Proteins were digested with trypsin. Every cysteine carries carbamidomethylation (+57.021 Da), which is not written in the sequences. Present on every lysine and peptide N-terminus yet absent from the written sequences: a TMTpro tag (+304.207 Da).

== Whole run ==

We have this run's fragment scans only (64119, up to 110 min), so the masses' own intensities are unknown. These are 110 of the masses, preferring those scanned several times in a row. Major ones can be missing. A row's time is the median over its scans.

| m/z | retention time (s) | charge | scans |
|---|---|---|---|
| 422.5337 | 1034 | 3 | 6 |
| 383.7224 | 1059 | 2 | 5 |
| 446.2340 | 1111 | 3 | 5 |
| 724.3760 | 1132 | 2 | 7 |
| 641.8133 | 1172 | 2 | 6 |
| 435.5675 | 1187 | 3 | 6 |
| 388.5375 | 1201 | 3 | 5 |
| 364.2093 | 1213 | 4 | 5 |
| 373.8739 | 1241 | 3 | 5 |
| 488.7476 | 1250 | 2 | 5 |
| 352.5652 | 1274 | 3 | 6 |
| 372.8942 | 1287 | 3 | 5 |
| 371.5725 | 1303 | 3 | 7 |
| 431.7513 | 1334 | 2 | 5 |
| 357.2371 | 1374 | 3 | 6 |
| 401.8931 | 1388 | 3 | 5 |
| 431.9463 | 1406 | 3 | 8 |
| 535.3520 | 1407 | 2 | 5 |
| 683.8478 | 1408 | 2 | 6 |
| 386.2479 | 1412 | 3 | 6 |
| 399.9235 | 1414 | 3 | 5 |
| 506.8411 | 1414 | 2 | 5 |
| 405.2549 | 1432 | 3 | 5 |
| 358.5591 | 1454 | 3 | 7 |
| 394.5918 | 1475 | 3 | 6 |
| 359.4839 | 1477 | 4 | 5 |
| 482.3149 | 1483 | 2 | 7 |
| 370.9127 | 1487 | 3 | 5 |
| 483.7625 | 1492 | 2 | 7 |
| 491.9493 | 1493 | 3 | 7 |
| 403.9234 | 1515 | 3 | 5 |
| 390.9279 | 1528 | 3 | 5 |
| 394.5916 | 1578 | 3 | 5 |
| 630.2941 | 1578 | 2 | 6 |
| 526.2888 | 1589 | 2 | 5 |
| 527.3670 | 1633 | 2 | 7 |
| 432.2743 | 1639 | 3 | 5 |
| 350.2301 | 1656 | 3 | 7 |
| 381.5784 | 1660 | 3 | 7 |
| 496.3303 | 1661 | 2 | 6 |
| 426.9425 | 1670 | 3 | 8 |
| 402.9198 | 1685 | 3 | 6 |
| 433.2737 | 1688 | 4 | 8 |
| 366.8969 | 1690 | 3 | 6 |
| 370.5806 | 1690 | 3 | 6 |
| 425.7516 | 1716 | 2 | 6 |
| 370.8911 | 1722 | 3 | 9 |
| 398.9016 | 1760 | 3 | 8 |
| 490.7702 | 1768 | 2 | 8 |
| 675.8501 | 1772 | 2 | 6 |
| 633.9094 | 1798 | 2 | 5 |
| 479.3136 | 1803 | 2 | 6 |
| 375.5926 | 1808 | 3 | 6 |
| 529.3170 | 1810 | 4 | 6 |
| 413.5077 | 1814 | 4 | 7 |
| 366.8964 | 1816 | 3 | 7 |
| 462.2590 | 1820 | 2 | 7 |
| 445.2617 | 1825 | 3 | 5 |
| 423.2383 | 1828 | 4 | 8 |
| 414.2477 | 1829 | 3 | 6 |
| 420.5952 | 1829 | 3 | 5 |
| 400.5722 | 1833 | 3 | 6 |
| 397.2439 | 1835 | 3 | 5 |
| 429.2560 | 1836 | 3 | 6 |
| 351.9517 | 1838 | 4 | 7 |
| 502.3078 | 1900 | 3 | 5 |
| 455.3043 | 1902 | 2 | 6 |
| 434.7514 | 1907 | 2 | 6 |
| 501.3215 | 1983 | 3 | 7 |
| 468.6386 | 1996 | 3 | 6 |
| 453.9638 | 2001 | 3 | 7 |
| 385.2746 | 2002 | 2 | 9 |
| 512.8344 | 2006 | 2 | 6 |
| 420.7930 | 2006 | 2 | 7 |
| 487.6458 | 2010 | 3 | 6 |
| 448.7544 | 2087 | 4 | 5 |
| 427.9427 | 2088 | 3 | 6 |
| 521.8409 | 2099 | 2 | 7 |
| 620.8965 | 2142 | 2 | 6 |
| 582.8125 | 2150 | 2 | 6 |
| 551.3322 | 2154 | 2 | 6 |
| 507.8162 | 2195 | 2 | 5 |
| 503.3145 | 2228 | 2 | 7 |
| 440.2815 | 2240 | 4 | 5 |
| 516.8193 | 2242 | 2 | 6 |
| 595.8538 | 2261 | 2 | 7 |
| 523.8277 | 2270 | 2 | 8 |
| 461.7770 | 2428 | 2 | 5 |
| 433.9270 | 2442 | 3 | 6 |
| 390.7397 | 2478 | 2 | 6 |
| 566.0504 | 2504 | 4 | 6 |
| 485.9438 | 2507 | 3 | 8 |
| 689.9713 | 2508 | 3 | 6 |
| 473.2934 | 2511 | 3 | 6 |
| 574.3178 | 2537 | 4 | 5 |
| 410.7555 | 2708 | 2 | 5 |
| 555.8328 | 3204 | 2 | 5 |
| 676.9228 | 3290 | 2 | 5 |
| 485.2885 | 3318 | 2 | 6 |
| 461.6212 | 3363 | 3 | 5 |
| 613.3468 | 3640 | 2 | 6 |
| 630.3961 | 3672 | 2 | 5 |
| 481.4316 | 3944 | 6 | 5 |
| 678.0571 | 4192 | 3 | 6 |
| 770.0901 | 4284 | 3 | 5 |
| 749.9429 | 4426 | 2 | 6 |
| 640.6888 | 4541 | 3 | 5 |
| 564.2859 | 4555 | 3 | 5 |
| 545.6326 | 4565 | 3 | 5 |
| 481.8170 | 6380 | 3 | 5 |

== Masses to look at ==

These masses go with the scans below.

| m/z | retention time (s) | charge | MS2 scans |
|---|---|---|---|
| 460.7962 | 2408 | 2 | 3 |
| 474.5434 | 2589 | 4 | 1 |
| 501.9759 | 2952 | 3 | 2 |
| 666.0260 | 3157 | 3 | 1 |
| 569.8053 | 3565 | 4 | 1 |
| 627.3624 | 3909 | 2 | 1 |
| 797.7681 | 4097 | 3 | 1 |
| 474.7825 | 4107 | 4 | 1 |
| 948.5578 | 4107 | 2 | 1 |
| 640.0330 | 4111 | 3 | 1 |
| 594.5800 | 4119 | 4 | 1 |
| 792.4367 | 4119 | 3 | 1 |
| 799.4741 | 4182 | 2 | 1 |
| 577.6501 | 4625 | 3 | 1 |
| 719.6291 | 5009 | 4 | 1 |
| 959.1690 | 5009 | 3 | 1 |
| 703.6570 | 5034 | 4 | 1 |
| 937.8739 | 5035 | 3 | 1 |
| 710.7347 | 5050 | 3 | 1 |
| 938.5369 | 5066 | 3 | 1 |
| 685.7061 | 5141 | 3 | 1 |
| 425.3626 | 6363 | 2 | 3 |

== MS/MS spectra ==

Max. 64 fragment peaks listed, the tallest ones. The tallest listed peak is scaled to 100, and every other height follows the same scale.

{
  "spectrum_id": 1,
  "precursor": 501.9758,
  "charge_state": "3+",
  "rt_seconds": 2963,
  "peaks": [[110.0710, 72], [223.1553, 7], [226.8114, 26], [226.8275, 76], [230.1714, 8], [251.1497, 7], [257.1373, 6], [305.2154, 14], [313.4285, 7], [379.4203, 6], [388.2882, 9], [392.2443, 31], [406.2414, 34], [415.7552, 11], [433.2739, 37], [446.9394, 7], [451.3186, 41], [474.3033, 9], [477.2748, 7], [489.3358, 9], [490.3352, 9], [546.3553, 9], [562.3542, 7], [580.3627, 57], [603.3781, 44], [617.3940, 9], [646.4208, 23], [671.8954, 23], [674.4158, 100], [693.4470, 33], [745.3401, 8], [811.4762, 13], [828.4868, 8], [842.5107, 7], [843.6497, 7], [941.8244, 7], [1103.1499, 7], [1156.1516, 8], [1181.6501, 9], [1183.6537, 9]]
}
Ions assigned: 451.32 y1 +K | 580.36 y2 +E | 693.45 y3 +L | 415.76 y4++ +H | 433.27 b1 +Q | 546.36 b2 +L | 603.38 b3 +G | 674.42 b4 +A | 811.48 b5 +H | 406.24 b5++ | 562.35 y2-H2O | 646.42 a4 | 223.16 internal HL-CO | 251.15 internal HL | 110.07 imm(H) | 305.22 cleaved tag
Call: QLGAHLEK
Estimated confidence: 0.99

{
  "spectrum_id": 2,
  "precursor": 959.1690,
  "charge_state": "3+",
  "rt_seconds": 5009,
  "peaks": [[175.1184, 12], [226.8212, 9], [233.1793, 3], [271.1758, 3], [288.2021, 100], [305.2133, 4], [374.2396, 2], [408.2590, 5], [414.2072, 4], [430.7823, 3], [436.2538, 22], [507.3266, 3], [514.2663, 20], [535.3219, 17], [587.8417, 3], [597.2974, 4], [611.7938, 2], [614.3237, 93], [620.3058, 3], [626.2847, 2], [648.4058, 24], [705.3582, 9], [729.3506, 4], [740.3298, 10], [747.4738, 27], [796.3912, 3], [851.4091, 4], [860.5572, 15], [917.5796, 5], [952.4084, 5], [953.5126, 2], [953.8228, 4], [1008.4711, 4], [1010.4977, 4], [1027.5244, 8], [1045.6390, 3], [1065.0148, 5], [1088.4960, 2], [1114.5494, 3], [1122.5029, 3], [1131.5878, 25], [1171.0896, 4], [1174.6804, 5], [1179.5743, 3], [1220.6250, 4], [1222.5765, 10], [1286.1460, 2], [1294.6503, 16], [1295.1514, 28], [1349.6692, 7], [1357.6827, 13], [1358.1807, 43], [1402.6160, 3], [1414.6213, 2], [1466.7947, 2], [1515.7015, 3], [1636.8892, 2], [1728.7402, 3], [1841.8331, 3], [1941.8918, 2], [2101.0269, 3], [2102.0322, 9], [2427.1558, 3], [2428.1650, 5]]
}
Ions assigned: 175.12 y1 +R | 288.20 y2 +L | 614.32 y5 +PND | 729.35 y6 +D | 1027.52 y9 +AAR | 514.27 y9++ | 620.31 y11++ +PD | 705.36 y13++ +GL | 851.41 y15++ +YE | 1008.47 y18++ +GQE | 1065.01 y19++ +L | 1114.55 y20++ +V | 1171.09 y21++ +L | 1220.63 y22++ +V | 436.25 b1 +M | 535.32 b2 +V | 648.41 b3 +L | 747.47 b4 +V | 860.56 b5 +L | 917.58 b6 +G | 1045.64 b7 +Q | 1174.68 b8 +E | 1466.79 b10 +YE | 1636.89 b12 +GL | 1131.59 b18++ | 1294.65 b21++ +PND | 271.18 y2-NH3 | 597.30 y5-NH3 | 1010.50 y9-NH3 | 1222.58 y11-NH3 | 611.79 y11-NH3++ | 1941.89 y17-NH3 | 1286.15 b21-NH3++ | 408.26 a1 | 507.33 a2 | 414.21 internal DAAR | 626.28 internal PDAARD | 305.21 cleaved tag | 1295.15 b21++ isotope
Call: MVLVLGQEYEGLPDAARDPNDLR
Estimated confidence: 0.99

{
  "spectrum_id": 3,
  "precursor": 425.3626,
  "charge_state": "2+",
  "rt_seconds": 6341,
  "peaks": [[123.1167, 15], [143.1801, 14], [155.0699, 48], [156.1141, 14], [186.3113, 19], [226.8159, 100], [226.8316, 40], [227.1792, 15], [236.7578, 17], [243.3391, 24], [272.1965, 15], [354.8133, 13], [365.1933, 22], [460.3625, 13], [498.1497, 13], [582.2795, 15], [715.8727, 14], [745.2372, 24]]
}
Ions assigned: none
Call: unassigned

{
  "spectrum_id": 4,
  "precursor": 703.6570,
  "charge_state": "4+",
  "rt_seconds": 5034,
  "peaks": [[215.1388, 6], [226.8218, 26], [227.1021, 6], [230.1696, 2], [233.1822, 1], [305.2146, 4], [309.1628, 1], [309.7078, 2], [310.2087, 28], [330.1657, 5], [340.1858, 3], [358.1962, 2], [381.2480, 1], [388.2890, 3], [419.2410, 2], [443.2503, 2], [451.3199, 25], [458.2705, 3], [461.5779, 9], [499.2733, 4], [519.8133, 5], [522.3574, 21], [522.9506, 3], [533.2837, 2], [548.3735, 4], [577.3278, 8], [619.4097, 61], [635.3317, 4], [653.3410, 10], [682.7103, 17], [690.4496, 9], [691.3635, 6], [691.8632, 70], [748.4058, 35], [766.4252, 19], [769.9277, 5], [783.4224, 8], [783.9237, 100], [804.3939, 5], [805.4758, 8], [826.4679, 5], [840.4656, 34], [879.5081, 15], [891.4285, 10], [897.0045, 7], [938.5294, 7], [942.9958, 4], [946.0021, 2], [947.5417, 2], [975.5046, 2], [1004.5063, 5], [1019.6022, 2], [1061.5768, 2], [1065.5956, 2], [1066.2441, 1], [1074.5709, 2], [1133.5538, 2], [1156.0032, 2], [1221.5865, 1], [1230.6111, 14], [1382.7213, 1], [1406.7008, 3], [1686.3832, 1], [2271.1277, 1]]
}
Ions assigned: 451.32 y1 +K | 522.36 y2 +A | 619.41 y3 +P | 310.21 y3++ | 690.45 y4 +A | 805.48 y5 +D | 1019.60 y7 +TL | 519.81 b3++ +WDK | 577.33 b4++ +D | 1382.72 b6 +ND | 691.86 b6++ | 748.41 b7++ +I | 783.92 b8++ +A | 840.47 b9++ +I | 897.00 b10++ +L | 938.53 b11-H2O++ | 215.14 internal LT | 330.17 internal TLD | 443.25 internal LTLD | 305.21 cleaved tag
Call: WDKDNDIAILTLDAPAK
Estimated confidence: 0.99
Likely interfering peptide: SSSSLLPELSAEANPFR/3 at m/z 703.71, with 419.24 y3 | 533.28 y4 | 653.34 b4 | 766.43 b5 | 879.51 b6 | 891.43 y8 | 1133.55 y10 | 1230.61 y11

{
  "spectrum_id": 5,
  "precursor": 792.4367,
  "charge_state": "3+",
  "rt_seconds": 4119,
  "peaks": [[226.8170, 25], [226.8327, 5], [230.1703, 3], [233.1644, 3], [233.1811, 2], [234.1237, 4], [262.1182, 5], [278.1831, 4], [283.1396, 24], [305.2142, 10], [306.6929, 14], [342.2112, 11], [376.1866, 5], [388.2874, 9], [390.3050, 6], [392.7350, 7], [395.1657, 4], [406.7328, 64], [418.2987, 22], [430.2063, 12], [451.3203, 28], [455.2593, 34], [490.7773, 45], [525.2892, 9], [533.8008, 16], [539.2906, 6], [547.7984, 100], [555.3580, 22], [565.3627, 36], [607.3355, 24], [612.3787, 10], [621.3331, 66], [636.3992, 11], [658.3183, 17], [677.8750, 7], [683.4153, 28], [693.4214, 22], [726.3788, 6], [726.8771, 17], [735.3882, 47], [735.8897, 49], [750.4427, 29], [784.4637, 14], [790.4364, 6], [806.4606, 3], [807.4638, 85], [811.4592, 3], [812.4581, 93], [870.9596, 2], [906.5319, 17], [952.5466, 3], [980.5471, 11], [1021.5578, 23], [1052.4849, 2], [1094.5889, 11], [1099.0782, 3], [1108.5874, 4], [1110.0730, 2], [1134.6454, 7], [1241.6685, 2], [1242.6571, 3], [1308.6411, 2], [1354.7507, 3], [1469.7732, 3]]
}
Ions assigned: 451.32 y1 +K | 565.36 y2 +N | 636.40 y3 +A | 693.42 y4 +G | 750.44 y5 +G | 807.46 y6 +G | 906.53 y7 +V | 1021.56 y8 +D | 1134.65 y9 +L | 418.30 b1 +L | 555.36 b2 +H | 278.18 b2++ | 612.38 b3 +G | 306.69 b3++ | 683.42 b4 +A | 342.21 b4++ | 812.46 b5 +E | 406.73 b5++ | 455.26 b6++ +P | 980.55 b7 +A | 490.78 b7++ | 1094.59 b8 +N | 547.80 b8++ | 1241.67 b9 +F | 621.33 b9++ | 1354.75 b10 +L | 677.88 b10++ | 1469.77 b11 +D | 735.39 b11++ | 790.44 y6-NH3 | 539.29 b8-NH3++ | 726.38 b11-H2O++ | 726.88 b11-NH3++ | 390.31 a1 | 784.46 a5 | 952.55 a7 | 234.12 internal NF-CO | 262.12 internal NF | 283.14 internal PAN | 376.19 internal FLD | 395.17 internal HGAE | 430.21 internal PANF | 658.32 internal PANFLD | 305.21 cleaved tag | 735.89 b11++ isotope
Call: LHGAEPANFLDVGGGANK
Estimated confidence: 0.99

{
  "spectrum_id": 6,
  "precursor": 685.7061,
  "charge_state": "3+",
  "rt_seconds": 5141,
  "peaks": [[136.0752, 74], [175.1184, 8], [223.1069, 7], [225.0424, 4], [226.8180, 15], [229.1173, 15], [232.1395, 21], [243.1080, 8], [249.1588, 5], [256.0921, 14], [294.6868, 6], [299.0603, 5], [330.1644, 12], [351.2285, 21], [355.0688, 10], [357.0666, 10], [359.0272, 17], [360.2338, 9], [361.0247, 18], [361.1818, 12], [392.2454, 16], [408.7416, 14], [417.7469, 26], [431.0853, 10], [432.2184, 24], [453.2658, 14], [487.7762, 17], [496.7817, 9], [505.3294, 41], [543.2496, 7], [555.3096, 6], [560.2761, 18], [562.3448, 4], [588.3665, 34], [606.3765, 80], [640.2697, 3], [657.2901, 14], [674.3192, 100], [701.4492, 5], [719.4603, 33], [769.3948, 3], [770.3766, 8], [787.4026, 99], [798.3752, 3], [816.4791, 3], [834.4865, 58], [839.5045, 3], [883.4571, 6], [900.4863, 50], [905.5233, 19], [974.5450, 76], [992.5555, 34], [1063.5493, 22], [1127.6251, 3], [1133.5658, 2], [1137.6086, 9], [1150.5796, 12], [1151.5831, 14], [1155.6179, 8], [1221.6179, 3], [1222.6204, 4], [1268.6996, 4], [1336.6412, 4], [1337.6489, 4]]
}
Ions assigned: 175.12 y1 +R | 232.14 y2 +G | 361.18 y3 +E | 432.22 y4 +A | 560.28 y5 +Q | 674.32 y6 +N | 787.40 y7 +I | 900.49 y8 +L | 1063.55 y9 +Y | 1150.58 y10 +S | 1221.62 y11 +A | 1336.64 y12 +D | 392.25 b1 +S | 505.33 b2 +L | 606.38 b3 +T | 719.46 b4 +L | 834.49 b5 +D | 905.52 b6 +A | 992.56 b7 +S | 1155.62 b8 +Y | 1268.70 b9 +L | 543.25 y5-NH3 | 657.29 y6-NH3 | 769.39 y7-H2O | 770.38 y7-NH3 | 883.46 y8-NH3 | 588.37 b3-H2O | 701.45 b4-H2O | 816.48 b5-H2O | 974.55 b7-H2O | 1137.61 b8-H2O | 1127.63 a8 | 229.12 internal LD | 243.11 internal NQ | 330.16 internal TLD | 136.08 imm(Y) | 1151.58 y10 isotope | 1222.62 y11 isotope | 1337.65 y12 isotope
Call: SLTLDASYLINQAEGR
Estimated confidence: 0.99

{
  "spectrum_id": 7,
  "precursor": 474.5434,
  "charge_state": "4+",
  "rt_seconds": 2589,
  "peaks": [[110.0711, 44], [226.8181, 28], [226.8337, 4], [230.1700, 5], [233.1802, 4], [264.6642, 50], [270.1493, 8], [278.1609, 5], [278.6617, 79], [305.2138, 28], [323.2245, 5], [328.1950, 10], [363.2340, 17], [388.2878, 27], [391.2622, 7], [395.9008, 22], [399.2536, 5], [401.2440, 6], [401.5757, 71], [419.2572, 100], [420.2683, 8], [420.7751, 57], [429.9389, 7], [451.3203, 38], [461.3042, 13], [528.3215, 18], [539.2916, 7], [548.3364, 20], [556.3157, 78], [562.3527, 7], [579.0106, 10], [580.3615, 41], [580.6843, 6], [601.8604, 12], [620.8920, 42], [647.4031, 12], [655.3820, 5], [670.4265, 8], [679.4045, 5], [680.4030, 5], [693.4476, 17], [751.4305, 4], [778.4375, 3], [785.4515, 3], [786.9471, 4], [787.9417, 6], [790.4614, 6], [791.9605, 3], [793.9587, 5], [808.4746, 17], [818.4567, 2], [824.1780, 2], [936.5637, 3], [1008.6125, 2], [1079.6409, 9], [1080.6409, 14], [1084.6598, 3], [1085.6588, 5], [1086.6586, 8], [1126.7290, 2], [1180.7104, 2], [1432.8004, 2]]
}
Ions assigned: 451.32 y1 +K | 580.36 y2 +E | 693.45 y3 +L | 808.47 y4 +D | 620.89 y5++ +K | 670.43 y6++ +V | 419.26 b1 +N | 556.32 b2 +H | 278.66 b2++ | 655.38 b3 +V | 328.20 b3++ | 363.23 b4+++ +K | 601.86 b5++ +D | 401.58 b5+++ | 562.35 y2-H2O | 790.46 y4-H2O | 539.29 b2-NH3 | 270.15 b2-NH3++ | 391.26 a1 | 528.32 a2 | 548.34 internal KD | 647.40 internal VKD | 110.07 imm(H) | 305.21 cleaved tag
Call: NHVKDLEK
Estimated confidence: 0.99

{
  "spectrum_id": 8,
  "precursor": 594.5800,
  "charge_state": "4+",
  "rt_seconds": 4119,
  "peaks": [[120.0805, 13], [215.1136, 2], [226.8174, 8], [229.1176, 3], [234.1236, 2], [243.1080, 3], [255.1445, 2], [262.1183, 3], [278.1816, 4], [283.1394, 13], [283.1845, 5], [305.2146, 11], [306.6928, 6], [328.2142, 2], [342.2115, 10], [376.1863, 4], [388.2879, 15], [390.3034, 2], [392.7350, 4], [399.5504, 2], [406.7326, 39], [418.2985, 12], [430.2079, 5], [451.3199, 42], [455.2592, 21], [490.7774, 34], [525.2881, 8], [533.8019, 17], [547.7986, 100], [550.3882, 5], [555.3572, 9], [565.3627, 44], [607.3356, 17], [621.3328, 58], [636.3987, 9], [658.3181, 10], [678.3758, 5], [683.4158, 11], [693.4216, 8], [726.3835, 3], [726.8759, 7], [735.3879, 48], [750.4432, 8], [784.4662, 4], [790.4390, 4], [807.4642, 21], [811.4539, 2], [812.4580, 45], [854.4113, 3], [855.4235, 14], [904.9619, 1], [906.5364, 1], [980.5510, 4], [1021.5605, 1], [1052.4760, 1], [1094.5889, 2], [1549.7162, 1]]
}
Same neutral mass as scan 5, in a different charge state and at about the same time. The peaks in common include scan 5's y1, y2, y3, y4, y5, y6, y7 and y8.
Ions assigned: 451.32 y1 +K | 565.36 y2 +N | 283.18 y2++ | 636.40 y3 +A | 693.42 y4 +G | 750.44 y5 +G | 807.46 y6 +G | 906.54 y7 +V | 1021.56 y8 +D | 418.30 b1 +L | 555.36 b2 +H | 278.18 b2++ | 306.69 b3++ +G | 683.42 b4 +A | 342.21 b4++ | 812.46 b5 +E | 406.73 b5++ | 455.26 b6++ +P | 980.55 b7 +A | 490.78 b7++ | 1094.59 b8 +N | 547.80 b8++ | 621.33 b9++ +F | 735.39 b11++ +LD | 790.44 y6-NH3 | 726.38 b11-H2O++ | 726.88 b11-NH3++ | 390.30 a1 | 784.47 a5 | 229.12 internal LD | 234.12 internal NF-CO | 243.11 internal GAN | 262.12 internal NF | 283.14 internal PAN | 376.19 internal FLD | 430.21 internal PANF | 658.32 internal PANFLD | 120.08 imm(F) | 305.21 cleaved tag
Call: LHGAEPANFLDVGGGANK
Estimated confidence: 0.99

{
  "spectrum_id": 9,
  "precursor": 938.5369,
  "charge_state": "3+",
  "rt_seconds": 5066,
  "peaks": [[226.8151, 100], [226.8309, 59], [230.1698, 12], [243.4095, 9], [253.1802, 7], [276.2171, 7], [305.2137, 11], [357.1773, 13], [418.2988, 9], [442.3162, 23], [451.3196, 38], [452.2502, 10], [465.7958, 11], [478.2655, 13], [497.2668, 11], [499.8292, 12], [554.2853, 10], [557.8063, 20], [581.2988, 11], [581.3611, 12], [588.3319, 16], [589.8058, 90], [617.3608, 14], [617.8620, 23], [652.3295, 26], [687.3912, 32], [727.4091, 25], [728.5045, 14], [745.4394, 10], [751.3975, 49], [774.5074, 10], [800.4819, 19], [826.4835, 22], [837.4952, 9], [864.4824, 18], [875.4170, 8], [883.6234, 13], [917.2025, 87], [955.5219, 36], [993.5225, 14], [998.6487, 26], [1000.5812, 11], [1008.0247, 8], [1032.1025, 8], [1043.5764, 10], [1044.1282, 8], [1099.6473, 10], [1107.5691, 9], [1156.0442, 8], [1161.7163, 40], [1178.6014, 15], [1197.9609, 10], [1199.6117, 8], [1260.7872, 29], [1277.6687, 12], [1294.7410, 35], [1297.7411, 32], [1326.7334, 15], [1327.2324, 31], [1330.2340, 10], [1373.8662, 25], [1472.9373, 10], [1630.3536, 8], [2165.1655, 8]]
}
Ions assigned: 451.32 y1 +K | 883.62 y2 +K | 442.32 y2++ | 998.65 y3 +D | 499.83 y3++ | 1161.72 y4 +Y | 581.36 y4++ | 1260.79 y5 +V | 1373.87 y6 +L | 1472.94 y7 +V | 1032.10 y12++ | 452.25 b1 +M(+15.99) | 581.30 b2 +E | 652.33 b3 +A | 751.40 b4 +V | 864.48 b5 +L | 993.52 b6 +E | 1107.57 b7 +N | 1178.60 b8 +A | 588.33 b3-CH4SO | 800.48 b5-CH4SO | 1043.58 b7-CH4SO | 1277.67 b9-CH4SO | 917.20 parent-CH4SO+++ | 357.18 internal LEN | 305.21 cleaved tag
Call: M(+15.99)EAVLENAYVLVYDKK
Estimated confidence: 0.99

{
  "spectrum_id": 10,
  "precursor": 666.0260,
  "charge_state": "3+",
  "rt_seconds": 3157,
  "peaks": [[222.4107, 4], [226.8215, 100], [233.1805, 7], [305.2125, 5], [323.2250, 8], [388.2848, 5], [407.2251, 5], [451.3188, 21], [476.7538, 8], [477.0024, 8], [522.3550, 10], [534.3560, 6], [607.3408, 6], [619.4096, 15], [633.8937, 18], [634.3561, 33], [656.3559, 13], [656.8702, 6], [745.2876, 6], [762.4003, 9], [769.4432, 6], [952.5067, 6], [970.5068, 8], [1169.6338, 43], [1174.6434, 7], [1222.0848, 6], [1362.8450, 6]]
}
Ions assigned: 451.32 y1 +K | 407.23 y5++ | 656.36 b3 +TSY | 769.44 b4 +I | 970.51 b6 +NS | 534.36 y2-CH4SO | 952.51 b6-H2O | 305.21 cleaved tag
Call: TSYINSVNAGSM(+15.99)K
Estimated confidence: 0.90

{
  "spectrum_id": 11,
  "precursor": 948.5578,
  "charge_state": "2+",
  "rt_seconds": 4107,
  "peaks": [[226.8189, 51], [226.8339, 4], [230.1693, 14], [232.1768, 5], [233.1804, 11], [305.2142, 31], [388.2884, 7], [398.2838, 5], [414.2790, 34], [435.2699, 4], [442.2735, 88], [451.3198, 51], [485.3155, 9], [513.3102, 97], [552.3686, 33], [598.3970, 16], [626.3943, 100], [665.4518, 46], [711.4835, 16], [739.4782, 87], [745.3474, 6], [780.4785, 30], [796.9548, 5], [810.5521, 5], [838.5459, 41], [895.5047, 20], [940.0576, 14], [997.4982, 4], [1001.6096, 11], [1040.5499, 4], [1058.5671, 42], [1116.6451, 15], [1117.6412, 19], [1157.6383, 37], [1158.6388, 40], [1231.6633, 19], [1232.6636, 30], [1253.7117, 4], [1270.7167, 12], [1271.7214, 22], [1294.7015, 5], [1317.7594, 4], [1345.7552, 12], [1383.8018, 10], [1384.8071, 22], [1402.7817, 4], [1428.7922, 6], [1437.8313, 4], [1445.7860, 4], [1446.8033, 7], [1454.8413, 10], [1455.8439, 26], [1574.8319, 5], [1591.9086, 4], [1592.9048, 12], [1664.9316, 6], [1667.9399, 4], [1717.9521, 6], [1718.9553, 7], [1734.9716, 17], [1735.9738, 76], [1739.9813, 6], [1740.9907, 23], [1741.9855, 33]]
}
Ions assigned: 451.32 y1 +K | 552.37 y2 +T | 665.45 y3 +L | 780.48 y4 +D | 895.50 y5 +D | 1058.57 y6 +Y | 1157.64 y7 +V | 1270.72 y8 +I | 1383.80 y9 +L | 1454.84 y10 +A | 442.27 b1 +H | 513.31 b2 +A | 626.39 b3 +L | 739.48 b4 +I | 838.55 b5 +V | 1001.61 b6 +Y | 1116.65 b7 +D | 1231.66 b8 +D | 1445.79 b10 +LT | 1040.55 y6-H2O | 414.28 a1 | 485.32 a2 | 598.40 a3 | 711.48 a4 | 810.55 a5 | 305.21 cleaved tag | 1117.64 b7 isotope | 1158.64 y7 isotope
Call: HALIVYDDLTK
Estimated confidence: 0.99

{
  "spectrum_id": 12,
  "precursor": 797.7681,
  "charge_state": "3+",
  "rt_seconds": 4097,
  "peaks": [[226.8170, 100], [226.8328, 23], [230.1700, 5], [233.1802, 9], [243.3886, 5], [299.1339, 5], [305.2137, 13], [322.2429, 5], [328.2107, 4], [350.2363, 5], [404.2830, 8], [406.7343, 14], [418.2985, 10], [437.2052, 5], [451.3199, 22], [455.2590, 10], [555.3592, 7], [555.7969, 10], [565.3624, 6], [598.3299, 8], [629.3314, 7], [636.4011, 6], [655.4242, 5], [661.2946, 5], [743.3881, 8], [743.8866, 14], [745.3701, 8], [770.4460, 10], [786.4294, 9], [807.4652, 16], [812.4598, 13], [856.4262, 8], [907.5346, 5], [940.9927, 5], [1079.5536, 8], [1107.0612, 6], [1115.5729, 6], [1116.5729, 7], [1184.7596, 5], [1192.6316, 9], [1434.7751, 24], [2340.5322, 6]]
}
Ions assigned: 451.32 y1 +K | 565.36 y2 +N | 636.40 y3 +A | 807.47 y6 +GGG | 418.30 b1 +L | 555.36 b2 +H | 812.46 b5 +GAE | 406.73 b5++ | 555.80 b8++ +P(+15.99)AN | 629.33 b9++ +F | 743.39 b11++ +LD | 299.13 internal P(+15.99)AN | 305.21 cleaved tag | 743.89 b11++ isotope
Call: LHGAEP(+15.99)ANFLDVGGGANK
Estimated confidence: 0.50

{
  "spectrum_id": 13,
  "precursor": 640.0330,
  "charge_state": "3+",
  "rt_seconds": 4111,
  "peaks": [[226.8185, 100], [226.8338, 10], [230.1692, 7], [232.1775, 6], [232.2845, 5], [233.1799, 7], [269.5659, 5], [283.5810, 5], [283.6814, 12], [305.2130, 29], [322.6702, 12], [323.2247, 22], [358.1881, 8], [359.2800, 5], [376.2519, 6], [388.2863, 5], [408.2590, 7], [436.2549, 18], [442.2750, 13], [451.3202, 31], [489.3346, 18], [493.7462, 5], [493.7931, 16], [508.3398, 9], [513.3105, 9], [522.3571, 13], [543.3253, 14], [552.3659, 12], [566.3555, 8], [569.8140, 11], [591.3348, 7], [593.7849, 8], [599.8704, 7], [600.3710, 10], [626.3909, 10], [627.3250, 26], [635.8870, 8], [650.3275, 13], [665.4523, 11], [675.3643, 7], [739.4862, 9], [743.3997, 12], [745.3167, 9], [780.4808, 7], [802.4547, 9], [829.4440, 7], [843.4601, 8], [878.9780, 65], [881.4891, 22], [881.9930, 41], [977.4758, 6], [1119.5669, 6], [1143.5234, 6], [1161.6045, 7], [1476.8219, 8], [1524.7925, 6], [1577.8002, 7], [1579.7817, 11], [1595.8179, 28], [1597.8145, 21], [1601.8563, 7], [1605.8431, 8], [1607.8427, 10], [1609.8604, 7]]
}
Relative to scan 11, this peptide measures about 21.98 Da heavier. Recurring here: that scan's b1, b2, b3, b4, y1, y2, y3 and y4. Shifted by that mass: scan 11's y10 to 1476.82.
Ions assigned: 451.32 y1 +K | 552.37 y2 +T | 665.45 y3 +L | 780.48 y4 +D | 1476.82 y10 | 442.28 b1 +H | 513.31 b2 +A | 626.39 b3 +L | 739.49 b4 +I | 569.81 b7++ +VYD(+21.98) | 627.33 b8++ +D | 1161.60 y7-H2O | 305.21 cleaved tag
Call: HALIVYDDLTK with a sodium ion in place of a proton (+21.982 Da); the site is not settled
Estimated confidence: 0.90

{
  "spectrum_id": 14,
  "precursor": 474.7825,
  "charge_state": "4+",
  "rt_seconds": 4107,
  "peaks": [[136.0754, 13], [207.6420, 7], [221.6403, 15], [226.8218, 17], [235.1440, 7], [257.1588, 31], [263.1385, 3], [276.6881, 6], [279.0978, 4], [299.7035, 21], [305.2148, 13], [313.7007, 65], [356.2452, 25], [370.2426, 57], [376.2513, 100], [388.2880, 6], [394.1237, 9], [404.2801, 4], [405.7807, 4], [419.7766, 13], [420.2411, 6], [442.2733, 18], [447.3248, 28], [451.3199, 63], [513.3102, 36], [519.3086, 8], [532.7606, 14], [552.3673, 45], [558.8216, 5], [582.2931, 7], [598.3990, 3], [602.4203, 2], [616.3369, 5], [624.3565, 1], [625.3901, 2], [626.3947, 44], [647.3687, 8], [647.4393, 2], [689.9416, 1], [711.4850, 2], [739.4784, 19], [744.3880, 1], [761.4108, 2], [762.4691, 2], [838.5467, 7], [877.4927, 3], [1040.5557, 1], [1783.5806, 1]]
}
Same neutral mass as scan 11, in a different charge state and at about the same time. Recurring here: that scan's b1, b2, b3, b4, b5, y1 and y2.
Ions assigned: 451.32 y1 +K | 552.37 y2 +T | 276.69 y2++ | 442.27 b1 +H | 221.64 b1++ | 513.31 b2 +A | 257.16 b2++ | 626.39 b3 +L | 313.70 b3++ | 739.48 b4 +I | 370.24 b4++ | 838.55 b5 +V | 419.78 b5++ | 558.82 b7++ +YD | 616.34 b8++ +D | 647.44 y3-H2O | 762.47 y4-H2O | 877.49 y5-H2O | 1040.56 y6-H2O | 598.40 a3 | 711.49 a4 | 235.14 internal VY-CO | 263.14 internal VY | 279.10 internal YD | 394.12 internal YDD | 136.08 imm(Y) | 305.21 cleaved tag
Call: HALIVYDDLTK
Estimated confidence: 0.99

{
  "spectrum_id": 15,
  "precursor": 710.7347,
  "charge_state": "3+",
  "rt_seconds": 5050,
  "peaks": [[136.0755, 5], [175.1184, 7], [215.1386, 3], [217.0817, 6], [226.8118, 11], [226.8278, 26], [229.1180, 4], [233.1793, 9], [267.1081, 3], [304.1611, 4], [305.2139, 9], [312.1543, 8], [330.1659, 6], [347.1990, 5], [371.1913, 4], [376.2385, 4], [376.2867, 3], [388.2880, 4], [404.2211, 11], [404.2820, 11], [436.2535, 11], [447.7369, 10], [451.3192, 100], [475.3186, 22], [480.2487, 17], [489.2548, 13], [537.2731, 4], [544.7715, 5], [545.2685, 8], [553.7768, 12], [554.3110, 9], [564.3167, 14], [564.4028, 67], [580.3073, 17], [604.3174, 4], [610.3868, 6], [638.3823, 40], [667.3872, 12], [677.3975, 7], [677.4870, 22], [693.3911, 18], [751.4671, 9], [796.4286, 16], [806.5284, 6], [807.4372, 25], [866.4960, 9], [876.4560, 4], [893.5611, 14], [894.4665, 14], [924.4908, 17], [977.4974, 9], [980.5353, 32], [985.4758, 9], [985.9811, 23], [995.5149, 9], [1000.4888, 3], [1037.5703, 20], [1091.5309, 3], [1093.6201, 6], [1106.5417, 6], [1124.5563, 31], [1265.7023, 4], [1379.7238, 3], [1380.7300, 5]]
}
Ions assigned: 175.12 y1 +R | 304.16 y2 +E | 667.39 y5 +IHI | 796.43 y6 +E | 924.49 y7 +Q | 1037.57 y8 +L | 1379.72 y12 | 404.28 b1 +V | 475.32 b2 +A | 638.38 b3 +Y | 751.47 b4 +I | 866.50 b5 +D | 980.54 b7 +GG | 1093.62 b8 +I | 537.27 y4-NH3 | 376.29 a1 | 610.39 a3 | 371.19 internal LQE | 136.08 imm(Y) | 305.21 cleaved tag | 1380.73 y12 isotope
Call: VAYIDGGILQEIHIER
Estimated confidence: 0.99
Likely interfering peptide: M(+15.99)QLNSTEISELIK/3 at m/z 710.74, with 451.32 y1 | 564.40 y2 | 580.31 b2 | 677.49 y3 | 693.39 b3 | 806.53 y4 | 807.44 b4 | 893.56 y5 | 894.47 b5 | 995.51 b6 | 1124.56 b7

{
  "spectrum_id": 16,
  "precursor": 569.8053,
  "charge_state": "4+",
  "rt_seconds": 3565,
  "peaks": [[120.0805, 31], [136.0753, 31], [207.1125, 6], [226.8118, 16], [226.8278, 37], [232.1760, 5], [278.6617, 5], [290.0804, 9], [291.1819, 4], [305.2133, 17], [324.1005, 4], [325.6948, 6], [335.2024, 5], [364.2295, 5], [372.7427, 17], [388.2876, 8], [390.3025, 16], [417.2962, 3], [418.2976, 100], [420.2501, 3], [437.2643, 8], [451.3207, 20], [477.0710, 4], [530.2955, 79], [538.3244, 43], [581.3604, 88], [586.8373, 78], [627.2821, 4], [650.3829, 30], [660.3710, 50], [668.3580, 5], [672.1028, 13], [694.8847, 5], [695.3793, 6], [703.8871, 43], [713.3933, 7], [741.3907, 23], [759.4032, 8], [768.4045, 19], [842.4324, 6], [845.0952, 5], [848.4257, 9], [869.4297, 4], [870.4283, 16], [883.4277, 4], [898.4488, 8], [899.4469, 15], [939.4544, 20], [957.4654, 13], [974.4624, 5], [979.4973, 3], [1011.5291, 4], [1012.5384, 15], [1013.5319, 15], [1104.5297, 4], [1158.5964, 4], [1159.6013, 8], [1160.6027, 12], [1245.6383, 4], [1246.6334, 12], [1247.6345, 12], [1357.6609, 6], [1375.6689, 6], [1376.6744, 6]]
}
Ions assigned: 451.32 y1 +K | 372.74 y3++ +HR | 437.26 y4++ +E | 530.30 y6++ +GE | 586.84 y7++ +L | 660.37 y8++ +F | 703.89 y9++ +S | 768.40 y10++ +E | 848.43 y11++ +C | 418.30 b1 +I | 581.36 b2 +Y | 741.39 b3 +C | 870.43 b4 +E | 957.47 b5 +S | 1104.53 b6 +F | 364.23 y3-NH3++ | 694.88 y9-H2O++ | 695.38 y9-NH3++ | 759.40 y10-H2O++ | 939.45 b5-H2O | 390.30 a1 | 713.39 a3 | 842.43 a4 | 290.08 internal CE | 324.10 internal YC | 120.08 imm(F) | 136.08 imm(Y) | 305.21 cleaved tag
Call: IYCESFLGEEHRK
Estimated confidence: 0.99

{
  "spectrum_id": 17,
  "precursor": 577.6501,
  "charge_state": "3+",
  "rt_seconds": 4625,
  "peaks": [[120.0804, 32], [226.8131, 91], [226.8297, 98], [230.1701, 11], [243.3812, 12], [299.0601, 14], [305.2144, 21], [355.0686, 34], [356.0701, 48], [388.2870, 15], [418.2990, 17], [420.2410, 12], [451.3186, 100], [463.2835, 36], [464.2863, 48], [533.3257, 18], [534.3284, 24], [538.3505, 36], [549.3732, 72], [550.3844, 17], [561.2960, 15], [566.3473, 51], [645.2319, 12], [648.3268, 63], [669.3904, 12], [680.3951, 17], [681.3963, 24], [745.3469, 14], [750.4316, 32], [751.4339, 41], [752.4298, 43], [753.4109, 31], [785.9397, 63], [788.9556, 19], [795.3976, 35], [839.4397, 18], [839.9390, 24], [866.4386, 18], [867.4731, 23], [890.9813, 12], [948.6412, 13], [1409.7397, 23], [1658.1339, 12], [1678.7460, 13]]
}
Ions assigned: 451.32 y1 +K | 566.35 y2 +D | 752.43 y3 +W | 420.24 b1 +D | 648.33 b4 +NGG | 795.40 b5 +F | 866.44 b6 +A | 120.08 imm(F) | 305.21 cleaved tag
Call: DNGGFALWDK
Estimated confidence: 0.99

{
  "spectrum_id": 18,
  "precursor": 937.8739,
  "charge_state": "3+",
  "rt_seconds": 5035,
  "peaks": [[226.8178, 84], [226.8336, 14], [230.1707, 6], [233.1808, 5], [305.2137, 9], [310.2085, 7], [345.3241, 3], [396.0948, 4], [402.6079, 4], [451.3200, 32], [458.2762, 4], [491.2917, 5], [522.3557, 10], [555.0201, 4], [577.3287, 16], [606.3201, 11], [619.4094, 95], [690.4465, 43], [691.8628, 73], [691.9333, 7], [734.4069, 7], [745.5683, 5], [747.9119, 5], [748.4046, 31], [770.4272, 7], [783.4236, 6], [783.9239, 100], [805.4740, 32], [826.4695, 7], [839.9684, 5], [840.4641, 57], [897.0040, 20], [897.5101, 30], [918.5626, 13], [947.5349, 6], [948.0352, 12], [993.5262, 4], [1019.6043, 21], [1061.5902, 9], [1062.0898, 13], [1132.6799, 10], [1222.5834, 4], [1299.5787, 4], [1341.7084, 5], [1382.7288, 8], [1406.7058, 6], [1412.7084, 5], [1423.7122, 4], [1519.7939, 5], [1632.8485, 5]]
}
Same neutral mass as scan 4, in a different charge state and at about the same time. Shared peaks include that scan's b10++, y1, y2, y3, y3++, y4, y5 and y7.
Ions assigned: 451.32 y1 +K | 522.36 y2 +A | 619.41 y3 +P | 310.21 y3++ | 690.45 y4 +A | 805.47 y5 +D | 918.56 y6 +L | 1019.60 y7 +T | 1132.68 y8 +L | 491.29 b1 +W | 606.32 b2 +D | 577.33 b4++ +KD | 1382.73 b6 +ND | 691.86 b6++ | 748.40 b7++ +I | 783.92 b8++ +A | 840.46 b9++ +I | 897.00 b10++ +L | 947.53 b11++ +T | 1061.59 b13++ +LD | 305.21 cleaved tag | 897.51 b10++ isotope | 948.04 b11++ isotope | 1062.09 b13++ isotope
Call: WDKDNDIAILTLDAPAK
Estimated confidence: 0.99

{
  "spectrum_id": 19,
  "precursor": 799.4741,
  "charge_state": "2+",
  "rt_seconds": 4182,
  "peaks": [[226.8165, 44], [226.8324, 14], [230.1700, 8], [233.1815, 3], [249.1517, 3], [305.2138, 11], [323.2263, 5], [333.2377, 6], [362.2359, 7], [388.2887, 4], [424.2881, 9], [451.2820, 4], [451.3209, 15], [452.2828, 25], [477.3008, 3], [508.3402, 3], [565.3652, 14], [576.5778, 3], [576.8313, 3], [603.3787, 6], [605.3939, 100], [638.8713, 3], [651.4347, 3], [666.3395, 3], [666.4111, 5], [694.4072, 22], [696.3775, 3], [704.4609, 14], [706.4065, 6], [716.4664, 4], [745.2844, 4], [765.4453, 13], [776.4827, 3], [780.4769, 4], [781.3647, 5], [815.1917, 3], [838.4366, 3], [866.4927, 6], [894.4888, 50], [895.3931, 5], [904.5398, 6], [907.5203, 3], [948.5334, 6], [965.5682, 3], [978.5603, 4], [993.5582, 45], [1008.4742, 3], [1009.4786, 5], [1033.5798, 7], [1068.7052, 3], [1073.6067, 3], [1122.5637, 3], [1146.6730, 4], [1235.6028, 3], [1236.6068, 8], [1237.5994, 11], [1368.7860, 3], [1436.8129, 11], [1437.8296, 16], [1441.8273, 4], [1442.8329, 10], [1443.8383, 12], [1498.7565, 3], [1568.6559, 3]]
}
Ions assigned: 451.32 y1 +K | 508.34 y2 +G | 605.39 y3 +P | 704.46 y4 +V | 904.54 y6 +AE | 1033.58 y7 +E | 1146.67 y8 +I | 452.28 b1 +F | 565.37 b2 +I | 694.41 b3 +E | 765.45 b4 +A | 894.49 b5 +E | 993.56 b6 +V | 424.29 a1 | 666.41 a3 | 866.49 a5 | 305.21 cleaved tag
Call: FIEAEVPGK
Estimated confidence: 0.99

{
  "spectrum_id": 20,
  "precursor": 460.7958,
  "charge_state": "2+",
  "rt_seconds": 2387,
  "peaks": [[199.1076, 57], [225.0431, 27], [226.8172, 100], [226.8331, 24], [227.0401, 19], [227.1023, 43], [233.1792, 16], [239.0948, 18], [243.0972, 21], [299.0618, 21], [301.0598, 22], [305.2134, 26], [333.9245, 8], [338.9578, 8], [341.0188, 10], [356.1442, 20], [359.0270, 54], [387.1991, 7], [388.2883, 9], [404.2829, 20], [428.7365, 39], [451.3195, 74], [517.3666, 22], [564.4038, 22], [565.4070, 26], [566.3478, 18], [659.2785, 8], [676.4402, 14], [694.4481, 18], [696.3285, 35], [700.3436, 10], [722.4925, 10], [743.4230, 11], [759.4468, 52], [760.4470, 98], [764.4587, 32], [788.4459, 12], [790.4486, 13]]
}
Ions assigned: none
Call: unknown

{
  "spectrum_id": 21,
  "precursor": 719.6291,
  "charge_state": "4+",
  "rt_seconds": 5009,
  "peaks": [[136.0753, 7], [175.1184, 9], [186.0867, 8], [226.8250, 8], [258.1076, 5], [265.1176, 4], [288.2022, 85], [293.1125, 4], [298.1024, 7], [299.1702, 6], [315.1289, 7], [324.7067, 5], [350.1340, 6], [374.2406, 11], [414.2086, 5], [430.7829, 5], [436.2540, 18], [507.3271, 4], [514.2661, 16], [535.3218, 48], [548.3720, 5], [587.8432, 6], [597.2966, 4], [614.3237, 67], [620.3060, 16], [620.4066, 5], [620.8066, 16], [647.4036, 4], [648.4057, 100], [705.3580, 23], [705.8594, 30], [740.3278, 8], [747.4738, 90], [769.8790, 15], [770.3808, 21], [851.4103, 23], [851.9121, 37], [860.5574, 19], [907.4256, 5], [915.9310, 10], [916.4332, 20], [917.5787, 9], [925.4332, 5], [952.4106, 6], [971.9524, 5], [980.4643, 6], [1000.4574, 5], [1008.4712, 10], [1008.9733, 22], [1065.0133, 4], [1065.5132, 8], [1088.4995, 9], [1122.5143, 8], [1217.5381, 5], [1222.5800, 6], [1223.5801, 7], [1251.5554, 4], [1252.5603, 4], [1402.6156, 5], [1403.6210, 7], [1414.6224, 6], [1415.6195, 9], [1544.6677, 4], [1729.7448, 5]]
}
The same neutral mass as scan 2, at another charge and at about the same time. Recurring here: that scan's y2, y5, y9++, y11++, y13++, y15++, y18++ and y19++.
Ions assigned: 175.12 y1 +R | 288.20 y2 +L | 614.32 y5 +PND | 514.27 y9++ | 620.31 y11++ +PD | 705.36 y13++ +GL | 769.88 y14++ +E | 851.41 y15++ +Y | 915.93 y16++ +E | 1008.47 y18++ +GQ | 1065.01 y19++ +L | 436.25 b1 +M | 535.32 b2 +V | 648.41 b3 +L | 747.47 b4 +V | 860.56 b5 +L | 917.58 b6 +G | 597.30 y5-NH3 | 1222.58 y11-NH3 | 907.43 y16-NH3++ | 507.33 a2 | 620.41 a3 | 186.09 internal GQ | 258.11 internal QE | 265.12 internal EY-CO | 293.11 internal EY | 299.17 internal LGQ | 315.13 internal GQE | 350.13 internal YEG | 414.21 internal DAAR | 136.08 imm(Y) | 620.81 y11++ isotope | 705.86 y13++ isotope | 770.38 y14++ isotope | 851.91 y15++ isotope | 916.43 y16++ isotope | 1008.97 y18++ isotope | 1065.51 y19++ isotope | 1223.58 y11-NH3 isotope
Call: MVLVLGQEYEGLPDAARDPNDLR
Estimated confidence: 0.99

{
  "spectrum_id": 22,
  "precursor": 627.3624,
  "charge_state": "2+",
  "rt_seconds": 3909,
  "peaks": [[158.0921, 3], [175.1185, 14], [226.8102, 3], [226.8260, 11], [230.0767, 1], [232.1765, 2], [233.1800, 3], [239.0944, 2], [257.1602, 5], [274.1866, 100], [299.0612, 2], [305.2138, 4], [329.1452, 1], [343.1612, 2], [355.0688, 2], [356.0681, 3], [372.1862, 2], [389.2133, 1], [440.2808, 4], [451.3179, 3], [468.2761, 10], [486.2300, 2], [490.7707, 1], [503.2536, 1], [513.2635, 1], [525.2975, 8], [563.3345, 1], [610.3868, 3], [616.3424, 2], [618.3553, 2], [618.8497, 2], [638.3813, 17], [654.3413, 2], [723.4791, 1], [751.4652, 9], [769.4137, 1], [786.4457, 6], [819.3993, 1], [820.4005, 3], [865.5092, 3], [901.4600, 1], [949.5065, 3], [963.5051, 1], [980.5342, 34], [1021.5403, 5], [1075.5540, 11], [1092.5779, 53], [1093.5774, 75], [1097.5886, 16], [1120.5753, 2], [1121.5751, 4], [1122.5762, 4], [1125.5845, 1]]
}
Ions assigned: 175.12 y1 +R | 274.19 y2 +V | 389.21 y3 +D | 503.25 y4 +N | 616.34 y5 +L | 786.45 y7 +GL | 468.28 b1 +Y | 525.30 b2 +G | 638.38 b3 +L | 751.47 b4 +L | 865.51 b5 +N | 980.53 b6 +D | 158.09 y1-NH3 | 257.16 y2-NH3 | 372.19 y3-NH3 | 486.23 y4-NH3 | 769.41 y7-NH3 | 963.51 b6-NH3 | 440.28 a1 | 610.39 a3 | 618.36 parent-H2O++ | 618.85 parent-NH3++ | 230.08 internal ND | 329.15 internal NDV | 343.16 internal LND | 305.21 cleaved tag
Call: YGLLNDVR
Estimated confidence: 0.99

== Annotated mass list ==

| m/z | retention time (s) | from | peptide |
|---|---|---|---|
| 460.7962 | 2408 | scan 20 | not assigned |
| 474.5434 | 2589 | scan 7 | NHVKDLEK |
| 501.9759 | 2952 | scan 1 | QLGAHLEK |
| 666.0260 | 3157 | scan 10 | TSYINSVNAGSM(+15.99)K |
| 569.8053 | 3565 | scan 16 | IYCESFLGEEHRK |
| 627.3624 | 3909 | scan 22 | YGLLNDVR |
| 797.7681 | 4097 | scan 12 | LHGAEP(+15.99)ANFLDVGGGANK (only a guess) |
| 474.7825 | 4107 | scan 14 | HALIVYDDLTK |
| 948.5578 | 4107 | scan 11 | HALIVYDDLTK |
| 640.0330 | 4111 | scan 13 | HALIVYDDLTK and a sodium ion in place of a proton (+21.982 Da), position not fixed by the fragments |
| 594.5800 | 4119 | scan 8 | LHGAEPANFLDVGGGANK |
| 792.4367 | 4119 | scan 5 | LHGAEPANFLDVGGGANK |
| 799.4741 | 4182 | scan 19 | FIEAEVPGK |
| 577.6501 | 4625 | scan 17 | DNGGFALWDK |
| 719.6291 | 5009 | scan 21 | MVLVLGQEYEGLPDAARDPNDLR |
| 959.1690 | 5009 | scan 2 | MVLVLGQEYEGLPDAARDPNDLR |
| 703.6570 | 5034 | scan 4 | WDKDNDIAILTLDAPAK |
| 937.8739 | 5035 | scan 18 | WDKDNDIAILTLDAPAK |
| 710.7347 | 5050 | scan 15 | VAYIDGGILQEIHIER |
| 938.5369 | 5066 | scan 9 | M(+15.99)EAVLENAYVLVYDKK |
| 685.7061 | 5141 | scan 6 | SLTLDASYLINQAEGR |
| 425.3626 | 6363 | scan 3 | not assigned |